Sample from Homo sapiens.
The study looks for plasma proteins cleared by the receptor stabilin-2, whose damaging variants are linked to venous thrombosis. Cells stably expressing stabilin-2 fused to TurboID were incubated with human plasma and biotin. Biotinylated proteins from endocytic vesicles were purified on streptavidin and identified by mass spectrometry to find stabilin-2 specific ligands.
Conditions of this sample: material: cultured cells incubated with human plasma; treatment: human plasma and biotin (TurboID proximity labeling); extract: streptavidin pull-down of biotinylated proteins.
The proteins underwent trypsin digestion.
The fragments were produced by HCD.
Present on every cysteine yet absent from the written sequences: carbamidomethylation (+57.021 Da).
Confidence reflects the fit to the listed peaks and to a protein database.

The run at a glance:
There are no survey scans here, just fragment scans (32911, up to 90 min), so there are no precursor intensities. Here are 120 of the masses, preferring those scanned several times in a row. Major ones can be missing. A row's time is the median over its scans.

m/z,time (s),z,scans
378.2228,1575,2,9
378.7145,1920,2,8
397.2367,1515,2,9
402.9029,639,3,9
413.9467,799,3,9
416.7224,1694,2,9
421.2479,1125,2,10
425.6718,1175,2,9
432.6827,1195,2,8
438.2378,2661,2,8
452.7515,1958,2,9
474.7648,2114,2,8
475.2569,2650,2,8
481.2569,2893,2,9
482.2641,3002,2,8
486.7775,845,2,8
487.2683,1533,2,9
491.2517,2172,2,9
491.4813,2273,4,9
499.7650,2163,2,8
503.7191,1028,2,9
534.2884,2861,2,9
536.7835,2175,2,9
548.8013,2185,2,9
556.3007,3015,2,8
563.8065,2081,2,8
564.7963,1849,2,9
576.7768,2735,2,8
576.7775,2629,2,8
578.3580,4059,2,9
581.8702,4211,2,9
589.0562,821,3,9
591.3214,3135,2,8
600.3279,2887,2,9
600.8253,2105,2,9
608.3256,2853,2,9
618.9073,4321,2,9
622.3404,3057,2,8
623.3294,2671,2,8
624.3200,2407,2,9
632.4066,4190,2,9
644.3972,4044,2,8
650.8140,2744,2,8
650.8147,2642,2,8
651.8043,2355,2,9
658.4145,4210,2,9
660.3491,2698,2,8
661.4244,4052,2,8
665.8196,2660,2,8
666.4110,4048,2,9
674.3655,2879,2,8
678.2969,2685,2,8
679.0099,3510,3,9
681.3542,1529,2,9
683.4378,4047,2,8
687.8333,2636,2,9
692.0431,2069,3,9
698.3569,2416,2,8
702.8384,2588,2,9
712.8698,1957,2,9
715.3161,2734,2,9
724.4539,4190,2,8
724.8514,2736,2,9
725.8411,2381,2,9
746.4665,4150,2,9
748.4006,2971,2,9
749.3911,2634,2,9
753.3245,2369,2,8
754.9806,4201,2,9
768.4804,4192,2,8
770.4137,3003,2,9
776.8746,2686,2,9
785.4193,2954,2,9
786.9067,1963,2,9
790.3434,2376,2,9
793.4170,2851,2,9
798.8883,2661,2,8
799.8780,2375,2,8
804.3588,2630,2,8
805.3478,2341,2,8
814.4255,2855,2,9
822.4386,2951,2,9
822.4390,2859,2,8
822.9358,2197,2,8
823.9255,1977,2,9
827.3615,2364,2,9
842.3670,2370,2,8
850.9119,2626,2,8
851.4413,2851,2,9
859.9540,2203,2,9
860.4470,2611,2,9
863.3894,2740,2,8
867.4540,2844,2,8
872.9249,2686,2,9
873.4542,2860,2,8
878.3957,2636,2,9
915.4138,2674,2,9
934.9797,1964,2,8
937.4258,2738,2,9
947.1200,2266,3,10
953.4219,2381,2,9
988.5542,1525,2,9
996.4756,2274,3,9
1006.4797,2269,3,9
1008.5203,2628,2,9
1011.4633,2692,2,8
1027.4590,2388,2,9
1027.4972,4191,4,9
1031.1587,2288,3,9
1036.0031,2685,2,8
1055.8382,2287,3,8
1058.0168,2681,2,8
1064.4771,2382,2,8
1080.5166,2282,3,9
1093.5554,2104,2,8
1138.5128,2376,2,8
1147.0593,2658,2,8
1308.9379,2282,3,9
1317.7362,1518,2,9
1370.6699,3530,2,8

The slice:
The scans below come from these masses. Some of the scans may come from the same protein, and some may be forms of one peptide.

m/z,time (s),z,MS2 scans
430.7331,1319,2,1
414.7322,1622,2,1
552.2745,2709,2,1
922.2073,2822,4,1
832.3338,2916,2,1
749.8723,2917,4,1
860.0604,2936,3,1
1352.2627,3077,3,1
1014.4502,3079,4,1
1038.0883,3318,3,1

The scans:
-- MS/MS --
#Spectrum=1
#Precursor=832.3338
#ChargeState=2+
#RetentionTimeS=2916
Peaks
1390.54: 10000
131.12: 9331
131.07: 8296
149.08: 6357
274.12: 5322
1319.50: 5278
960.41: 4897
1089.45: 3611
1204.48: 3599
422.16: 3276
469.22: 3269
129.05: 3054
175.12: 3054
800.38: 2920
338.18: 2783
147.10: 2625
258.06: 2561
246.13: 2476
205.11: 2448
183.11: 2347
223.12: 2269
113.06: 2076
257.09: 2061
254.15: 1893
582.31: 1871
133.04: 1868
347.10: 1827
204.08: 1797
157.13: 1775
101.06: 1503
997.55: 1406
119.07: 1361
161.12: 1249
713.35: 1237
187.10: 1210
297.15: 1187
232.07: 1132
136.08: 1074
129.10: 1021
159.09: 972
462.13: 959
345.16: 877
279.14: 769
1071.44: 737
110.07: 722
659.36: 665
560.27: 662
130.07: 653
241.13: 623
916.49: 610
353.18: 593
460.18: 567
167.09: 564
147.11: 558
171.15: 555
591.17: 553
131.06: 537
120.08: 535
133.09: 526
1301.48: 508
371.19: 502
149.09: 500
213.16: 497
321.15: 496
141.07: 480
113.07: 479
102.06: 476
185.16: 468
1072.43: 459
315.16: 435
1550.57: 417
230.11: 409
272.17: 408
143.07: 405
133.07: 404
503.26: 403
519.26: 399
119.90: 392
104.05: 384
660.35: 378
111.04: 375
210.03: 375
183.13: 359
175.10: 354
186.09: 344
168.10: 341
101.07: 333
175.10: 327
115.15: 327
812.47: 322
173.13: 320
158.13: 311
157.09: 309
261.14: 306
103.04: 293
Top hit: LCADDECSMLMYR
ID confidence: very strong
Source protein: Transport and Golgi organization protein 1 homolog (MIA3, Q5JRA6)
Explained peaks: 102.06 (immonium E); 104.05 (immonium M); 133.04 (immonium C(cam)); 136.08 (immonium Y); 175.12 (y1); 246.13 (a2); 274.12 (b2); 321.15 (y2-NH3); 338.18 (y2); 345.16 (b3); 347.10 (int. CAD); 460.18 (b4); 462.13 (int. CADD); 469.22 (y3); 582.31 (y4); 713.35 (y5); 800.38 (y6); 960.41 (y7); 1071.44 (y8-H2O); 1072.43 (y8-NH3); 1089.45 (y8); 1204.48 (y9); 1301.48 (y10-H2O); 1319.50 (y10); 1390.54 (y11); 1550.57 (y12)

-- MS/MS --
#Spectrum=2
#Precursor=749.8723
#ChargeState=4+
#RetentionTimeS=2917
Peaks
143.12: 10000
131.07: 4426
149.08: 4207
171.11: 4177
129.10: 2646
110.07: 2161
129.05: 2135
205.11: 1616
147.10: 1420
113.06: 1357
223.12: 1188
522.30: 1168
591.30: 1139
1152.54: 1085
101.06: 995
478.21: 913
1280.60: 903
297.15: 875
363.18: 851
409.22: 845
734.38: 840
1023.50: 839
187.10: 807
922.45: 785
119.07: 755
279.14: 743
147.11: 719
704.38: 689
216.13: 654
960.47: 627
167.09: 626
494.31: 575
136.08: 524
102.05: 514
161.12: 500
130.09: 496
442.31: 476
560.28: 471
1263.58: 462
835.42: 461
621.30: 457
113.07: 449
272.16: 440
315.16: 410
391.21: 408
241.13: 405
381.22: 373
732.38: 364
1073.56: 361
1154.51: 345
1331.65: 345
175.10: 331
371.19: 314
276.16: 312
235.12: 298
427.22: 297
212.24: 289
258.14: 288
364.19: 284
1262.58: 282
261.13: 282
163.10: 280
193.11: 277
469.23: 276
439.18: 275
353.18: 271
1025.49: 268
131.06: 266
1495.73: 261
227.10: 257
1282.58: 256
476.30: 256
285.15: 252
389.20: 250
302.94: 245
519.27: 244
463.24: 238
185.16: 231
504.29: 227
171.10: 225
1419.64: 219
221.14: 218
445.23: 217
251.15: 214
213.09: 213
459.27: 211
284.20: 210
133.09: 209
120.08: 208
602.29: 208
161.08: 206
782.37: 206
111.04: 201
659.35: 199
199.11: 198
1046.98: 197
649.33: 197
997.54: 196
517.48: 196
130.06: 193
Top hit: AVLGTIHPDPEIEESKQETSMILDSEK
ID confidence: very strong
Source protein: Transport and Golgi organization protein 1 homolog (MIA3, Q5JRA6)
Explained peaks: 102.05 (immonium E); 110.07 (immonium H); 129.10 (y1-H2O); 130.09 (y1-NH3); 143.12 (a2); 147.11 (y1); 171.11 (b2); 258.14 (y2-H2O); 272.16 (int. LGT); 276.16 (y2); 284.20 (b3); 363.18 (y3); 409.22 (int. GTIH); 439.18 (int. PDPE); 478.21 (y4); 591.30 (y5); 704.38 (y6); 835.42 (y7); 922.45 (y8); 1023.50 (y9); 1152.54 (y10); 1262.58 (y11-H2O); 1263.58 (y11-NH3); 1280.60 (y11); 1495.73 (y13)

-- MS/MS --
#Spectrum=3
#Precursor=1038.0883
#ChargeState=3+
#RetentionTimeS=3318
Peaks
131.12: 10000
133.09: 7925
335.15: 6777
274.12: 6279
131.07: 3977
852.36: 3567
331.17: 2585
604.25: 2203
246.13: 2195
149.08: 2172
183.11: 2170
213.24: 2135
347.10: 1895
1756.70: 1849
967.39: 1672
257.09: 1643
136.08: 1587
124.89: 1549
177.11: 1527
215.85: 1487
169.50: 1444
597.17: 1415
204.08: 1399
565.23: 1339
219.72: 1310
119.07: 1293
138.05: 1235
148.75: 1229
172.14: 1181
Top hit: LCADDECSMLMYRGEALEDFTGPDCR isolated at M+1
ID confidence: weak
Source protein: Transport and Golgi organization protein 1 homolog (MIA3, Q5JRA6), if the peptide is right
Explained peaks: 136.08 (immonium Y); 246.13 (a2); 274.12 (b2); 335.15 (y2); 347.10 (int. CAD); 604.25 (y5); 852.36 (y7); 967.39 (y8)

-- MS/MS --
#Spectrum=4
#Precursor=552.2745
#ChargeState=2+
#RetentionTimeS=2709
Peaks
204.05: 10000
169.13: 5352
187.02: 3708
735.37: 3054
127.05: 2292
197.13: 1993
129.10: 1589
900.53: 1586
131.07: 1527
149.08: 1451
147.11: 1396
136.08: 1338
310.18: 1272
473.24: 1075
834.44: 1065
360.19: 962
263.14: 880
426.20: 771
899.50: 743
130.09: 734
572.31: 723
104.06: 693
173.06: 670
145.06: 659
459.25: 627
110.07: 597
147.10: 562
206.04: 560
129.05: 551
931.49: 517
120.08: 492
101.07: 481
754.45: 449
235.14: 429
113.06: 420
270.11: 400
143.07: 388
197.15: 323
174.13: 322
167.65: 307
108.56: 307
Top hit: GDPVYVYYK
ID confidence: very strong
Source protein: Transport and Golgi organization protein 1 homolog (MIA3, Q5JRA6)
Explained peaks: 129.10 (y1-H2O); 130.09 (y1-NH3); 136.08 (immonium Y); 145.06 (a2); 147.11 (y1); 173.06 (b2); 270.11 (b3); 310.18 (y2); 360.19 (int. PVY); 426.20 (int. YVY); 473.24 (y3); 572.31 (y4); 735.37 (y5); 834.44 (y6); 931.49 (y7)

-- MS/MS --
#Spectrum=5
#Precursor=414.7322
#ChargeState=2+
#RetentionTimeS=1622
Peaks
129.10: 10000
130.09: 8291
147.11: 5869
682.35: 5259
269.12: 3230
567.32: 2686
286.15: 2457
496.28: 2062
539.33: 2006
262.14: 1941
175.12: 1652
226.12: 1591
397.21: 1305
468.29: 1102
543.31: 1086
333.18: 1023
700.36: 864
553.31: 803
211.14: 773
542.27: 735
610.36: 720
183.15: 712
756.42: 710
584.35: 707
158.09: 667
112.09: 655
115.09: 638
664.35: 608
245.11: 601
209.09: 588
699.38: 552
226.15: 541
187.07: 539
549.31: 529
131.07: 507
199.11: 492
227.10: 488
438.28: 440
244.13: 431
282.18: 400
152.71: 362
Top hit: ERPLADK
ID confidence: strong
Source protein: Transport and Golgi organization protein 1 homolog (MIA3, Q5JRA6)
Explained peaks: 112.09 (immonium R-NH3); 129.10 (y1-H2O); 130.09 (y1-NH3); 147.11 (y1); 183.15 (int. PL-CO); 187.07 (int. AD); 211.14 (int. PL); 244.13 (y2-H2O); 245.11 (y2-NH3); 262.14 (y2); 269.12 (b2-NH3); 282.18 (int. PLA); 286.15 (b2); 333.18 (y3); 438.28 (int. RPLA); 468.29 (a4); 496.28 (b4); 539.33 (a5); 543.31 (y5); 549.31 (b5-H2O); 567.32 (b5); 682.35 (b6)

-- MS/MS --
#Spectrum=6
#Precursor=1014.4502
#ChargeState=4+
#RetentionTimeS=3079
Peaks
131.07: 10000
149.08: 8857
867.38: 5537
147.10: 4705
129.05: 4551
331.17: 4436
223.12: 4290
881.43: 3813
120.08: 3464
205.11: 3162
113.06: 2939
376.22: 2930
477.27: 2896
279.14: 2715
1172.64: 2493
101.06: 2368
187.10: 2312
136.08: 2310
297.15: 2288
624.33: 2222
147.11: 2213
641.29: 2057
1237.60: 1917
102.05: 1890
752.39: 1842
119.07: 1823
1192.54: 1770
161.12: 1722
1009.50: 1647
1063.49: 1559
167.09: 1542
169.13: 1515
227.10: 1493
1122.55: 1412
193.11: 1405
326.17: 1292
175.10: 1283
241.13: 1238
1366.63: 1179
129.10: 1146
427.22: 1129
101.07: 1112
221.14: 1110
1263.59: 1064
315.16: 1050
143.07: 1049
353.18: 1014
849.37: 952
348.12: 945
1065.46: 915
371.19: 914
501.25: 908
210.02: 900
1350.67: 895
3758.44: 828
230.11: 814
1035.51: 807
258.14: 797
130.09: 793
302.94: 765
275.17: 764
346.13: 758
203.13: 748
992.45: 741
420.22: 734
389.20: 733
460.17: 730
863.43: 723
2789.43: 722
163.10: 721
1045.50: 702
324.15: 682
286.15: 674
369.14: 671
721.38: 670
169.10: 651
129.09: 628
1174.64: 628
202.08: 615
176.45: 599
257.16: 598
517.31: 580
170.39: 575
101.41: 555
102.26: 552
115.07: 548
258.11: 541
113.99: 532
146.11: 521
Top hit: EREPEPEPVEANSEESDSVFSENTEDLQEQFTTQK
ID confidence: strong
Source protein: Transport and Golgi organization protein 1 homolog (MIA3, Q5JRA6)
Explained peaks: 101.07 (immonium Q); 102.05 (a1); 120.08 (immonium F); 129.10 (y1-H2O); 130.09 (y1-NH3); 147.11 (y1); 257.16 (y2-H2O); 258.14 (y2-NH3); 275.17 (y2); 286.15 (b2); 324.15 (int. PEP); 326.17 (int. EPV); 353.18 (int. LQE-H2O); 371.19 (int. LQE); 376.22 (y3); 477.27 (y4); 624.33 (y5); 641.29 (b5); 752.39 (y6); 849.37 (b7-H2O); 863.43 (y7-H2O); 867.38 (b7); 881.43 (y7); 992.45 (y8-NH3); 1009.50 (y8); 1035.51 (a9); 1045.50 (b9-H2O); 1063.49 (b9); 1192.54 (b10); 1237.60 (y10); 1263.59 (b11); 1366.63 (y11)

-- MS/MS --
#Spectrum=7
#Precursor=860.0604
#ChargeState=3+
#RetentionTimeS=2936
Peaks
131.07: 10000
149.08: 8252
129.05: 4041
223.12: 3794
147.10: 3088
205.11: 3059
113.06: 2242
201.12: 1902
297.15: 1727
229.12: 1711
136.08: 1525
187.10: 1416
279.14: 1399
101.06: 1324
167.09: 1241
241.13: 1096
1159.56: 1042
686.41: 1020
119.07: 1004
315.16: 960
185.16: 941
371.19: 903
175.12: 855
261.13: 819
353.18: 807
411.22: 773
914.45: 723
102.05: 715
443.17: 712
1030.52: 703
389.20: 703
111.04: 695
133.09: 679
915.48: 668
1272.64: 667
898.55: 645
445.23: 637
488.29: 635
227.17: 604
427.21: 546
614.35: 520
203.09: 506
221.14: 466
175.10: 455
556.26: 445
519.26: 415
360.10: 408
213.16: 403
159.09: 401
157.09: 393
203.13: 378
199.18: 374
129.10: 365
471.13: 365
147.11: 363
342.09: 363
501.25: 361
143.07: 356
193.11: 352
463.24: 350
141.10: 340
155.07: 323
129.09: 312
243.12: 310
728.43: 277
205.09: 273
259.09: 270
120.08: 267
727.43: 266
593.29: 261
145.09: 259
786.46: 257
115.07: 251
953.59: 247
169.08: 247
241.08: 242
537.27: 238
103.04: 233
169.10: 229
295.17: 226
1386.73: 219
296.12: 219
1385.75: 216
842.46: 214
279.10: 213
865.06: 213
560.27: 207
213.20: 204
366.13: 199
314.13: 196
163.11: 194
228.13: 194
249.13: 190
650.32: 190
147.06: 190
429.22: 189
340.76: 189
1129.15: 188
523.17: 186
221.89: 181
Top hit: VEEDDYPSEELLEDENAINAKR
ID confidence: strong
Source protein: Transport and Golgi organization protein 1 homolog (MIA3, Q5JRA6)
Explained peaks: 102.05 (immonium E); 136.08 (immonium Y); 175.12 (y1); 201.12 (a2); 229.12 (b2); 488.29 (y4); 786.46 (y7); 914.45 (y16^2); 915.48 (y8); 1030.52 (y9); 1159.56 (y10); 1272.64 (y11); 1385.75 (y12)

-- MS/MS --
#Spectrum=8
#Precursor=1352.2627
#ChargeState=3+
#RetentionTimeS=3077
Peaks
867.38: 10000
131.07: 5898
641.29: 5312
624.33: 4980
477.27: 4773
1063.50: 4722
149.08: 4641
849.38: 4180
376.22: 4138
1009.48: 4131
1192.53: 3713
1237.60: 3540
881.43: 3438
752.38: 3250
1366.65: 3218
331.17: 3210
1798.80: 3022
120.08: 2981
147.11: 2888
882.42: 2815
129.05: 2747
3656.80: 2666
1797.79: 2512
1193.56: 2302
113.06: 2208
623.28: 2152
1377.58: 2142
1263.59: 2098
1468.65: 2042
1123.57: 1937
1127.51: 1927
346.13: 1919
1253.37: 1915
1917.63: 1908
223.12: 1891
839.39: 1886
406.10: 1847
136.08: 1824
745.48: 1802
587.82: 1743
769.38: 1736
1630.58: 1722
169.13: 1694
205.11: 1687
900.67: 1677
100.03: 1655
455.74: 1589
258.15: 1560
The same neutral mass as scan 6, in a different charge state and at about the same time. The peaks in common include scan 6's y3, y4, y5, y6, y7, y8, y10 and y11.
Top hit: EREPEPEPVEANSEESDSVFSENTEDLQEQFTTQK
ID confidence: strong
Source protein: Transport and Golgi organization protein 1 homolog (MIA3, Q5JRA6)
Explained peaks: 120.08 (immonium F); 147.11 (y1); 258.15 (y2-NH3); 376.22 (y3); 477.27 (y4); 623.28 (b5-H2O); 624.33 (y5); 641.29 (b5); 752.38 (y6); 839.39 (a7); 849.38 (b7-H2O); 867.38 (b7); 881.43 (y7); 1009.48 (y8); 1063.50 (b9); 1192.53 (b10); 1237.60 (y10); 1263.59 (b11); 1366.65 (y11); 1797.79 (y15); 1798.80 (y15 13C)

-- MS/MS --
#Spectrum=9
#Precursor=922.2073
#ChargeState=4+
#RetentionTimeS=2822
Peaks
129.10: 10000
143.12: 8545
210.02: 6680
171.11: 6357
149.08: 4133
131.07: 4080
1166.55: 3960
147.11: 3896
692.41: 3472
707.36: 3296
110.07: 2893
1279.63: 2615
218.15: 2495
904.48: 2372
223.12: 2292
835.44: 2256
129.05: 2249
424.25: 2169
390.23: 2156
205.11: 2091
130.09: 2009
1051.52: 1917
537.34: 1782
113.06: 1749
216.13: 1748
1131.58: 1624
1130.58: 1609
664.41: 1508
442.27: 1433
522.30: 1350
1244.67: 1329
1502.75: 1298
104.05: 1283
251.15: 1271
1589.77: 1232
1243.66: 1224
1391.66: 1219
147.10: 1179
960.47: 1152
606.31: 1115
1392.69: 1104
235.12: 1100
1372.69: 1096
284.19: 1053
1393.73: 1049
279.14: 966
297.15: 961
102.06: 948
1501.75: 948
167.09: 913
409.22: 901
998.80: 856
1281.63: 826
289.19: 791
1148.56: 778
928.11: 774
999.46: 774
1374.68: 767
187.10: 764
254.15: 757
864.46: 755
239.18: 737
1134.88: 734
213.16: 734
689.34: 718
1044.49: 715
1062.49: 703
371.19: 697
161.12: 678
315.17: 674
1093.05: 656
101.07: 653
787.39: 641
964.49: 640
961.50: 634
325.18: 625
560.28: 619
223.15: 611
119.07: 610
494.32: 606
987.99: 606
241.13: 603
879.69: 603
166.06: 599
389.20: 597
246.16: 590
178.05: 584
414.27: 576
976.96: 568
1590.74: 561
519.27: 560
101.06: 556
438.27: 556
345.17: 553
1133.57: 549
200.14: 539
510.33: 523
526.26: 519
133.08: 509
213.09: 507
Relative to scan 2, this peptide measures about 689.34 Da heavier. The peaks in common include that scan's b2, b3 and y1.
Top hit: AVLGTIHPDPEIEESKQ[Deamidated]ETSMILDSEKTSETAAK
ID confidence: weak
Lower-ranked matches: AVLGTIHPDPEIEESKQETSMILDSEKTSETAAK isolated at M+1 [very weak]
The 1 Da shift has two readings: isotope or deamidation.
Source protein: Transport and Golgi organization protein 1 homolog (MIA3, Q5JRA6)
Explained peaks (first sequence): 102.06 (immonium E); 104.05 (immonium M); 110.07 (immonium H); 129.10 (y1-H2O); 130.09 (y1-NH3); 143.12 (a2); 147.11 (y1); 171.11 (b2); 200.14 (y2-H2O); 213.09 (int. PD); 213.16 (int. VL); 216.13 (int. SK); 218.15 (y2); 223.15 (int. IH-CO); 235.12 (int. HP); 251.15 (int. IH); 284.19 (b3); 289.19 (y3); 345.17 (y7-H2O^2); 390.23 (y4); 409.22 (y8-H2O^2); 414.27 (a5); 424.25 (b5-H2O); 442.27 (b5); 519.27 (y5); 526.26 (y10^2); 537.34 (b6-H2O); 606.31 (y6); 664.41 (a7); 689.34 (y7-H2O); 692.41 (b7); 707.36 (y7); 835.44 (y8); 904.48 (b9); 928.11 (y25^3); 964.49 (y9); 976.96 (y18-NH3^2); 987.99 (b18^2); 998.80 (y27^3); 1044.49 (y28^3); 1051.52 (y10); 1093.05 (y20^2); 1130.58 (b11); 1131.58 (b11 13C); 1134.88 (y31^3); 1148.56 (y11-H2O); 1166.55 (y11); 1243.66 (b12); 1244.67 (b12 13C); 1279.63 (y12); 1372.69 (b13); 1374.68 (y13-H2O); 1391.66 (y25^2); 1501.75 (b14); 1502.75 (b14 13C)

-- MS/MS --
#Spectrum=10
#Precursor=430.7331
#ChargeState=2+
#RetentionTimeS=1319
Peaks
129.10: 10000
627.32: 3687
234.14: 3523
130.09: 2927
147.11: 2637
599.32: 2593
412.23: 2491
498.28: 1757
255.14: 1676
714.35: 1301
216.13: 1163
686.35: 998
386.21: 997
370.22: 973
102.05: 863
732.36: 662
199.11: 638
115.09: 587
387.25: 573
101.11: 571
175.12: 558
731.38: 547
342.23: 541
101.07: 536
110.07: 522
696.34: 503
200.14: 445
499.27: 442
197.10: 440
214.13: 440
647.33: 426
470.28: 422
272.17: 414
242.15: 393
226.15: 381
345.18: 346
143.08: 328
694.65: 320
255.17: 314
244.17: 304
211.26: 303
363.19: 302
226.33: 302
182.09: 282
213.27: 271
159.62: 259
Top hit: GRGVQESK
ID confidence: very strong
Source protein: Transport and Golgi organization protein 1 homolog (MIA3, Q5JRA6)
Explained peaks: 101.07 (immonium Q); 101.11 (immonium K); 102.05 (immonium E); 129.10 (y1-H2O); 130.09 (y1-NH3); 147.11 (y1); 197.10 (b2-NH3); 214.13 (b2); 216.13 (y2-H2O); 234.14 (y2); 342.23 (a4); 345.18 (y3-H2O); 363.19 (y3); 370.22 (b4); 470.28 (a5); 498.28 (b5); 599.32 (a6); 627.32 (b6); 647.33 (y6); 686.35 (a7); 696.34 (b7-H2O); 714.35 (b7)

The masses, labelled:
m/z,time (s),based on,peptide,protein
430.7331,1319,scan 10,GRGVQESK,MIA3
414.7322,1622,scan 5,ERPLADK,MIA3
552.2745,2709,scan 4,GDPVYVYYK,MIA3
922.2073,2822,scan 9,AVLGTIHPDPEIEESKQ[Deamidated]ETSMILDSEKTSETAAK (uncertain),MIA3
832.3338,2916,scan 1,LCADDECSMLMYR,MIA3
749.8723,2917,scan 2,AVLGTIHPDPEIEESKQETSMILDSEK,MIA3
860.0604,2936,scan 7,VEEDDYPSEELLEDENAINAKR,MIA3
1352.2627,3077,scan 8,EREPEPEPVEANSEESDSVFSENTEDLQEQFTTQK,MIA3
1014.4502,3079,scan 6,EREPEPEPVEANSEESDSVFSENTEDLQEQFTTQK,MIA3
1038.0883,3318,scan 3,LCADDECSMLMYRGEALEDFTGPDCR isolated at M+1 (uncertain),"MIA3, if the peptide is right"

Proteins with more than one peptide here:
- Scans 1, 2, 4, 5, 6, 7, 8, 9 and 10: 8 peptides of Transport and Golgi organization protein 1 homolog (MIA3, Q5JRA6). These scans cover residues 37-49, 69-77, 174-208, 468-475, 720-741, 764-797 and 813-819 of its 1907 residues. Scan 3 may belong here too.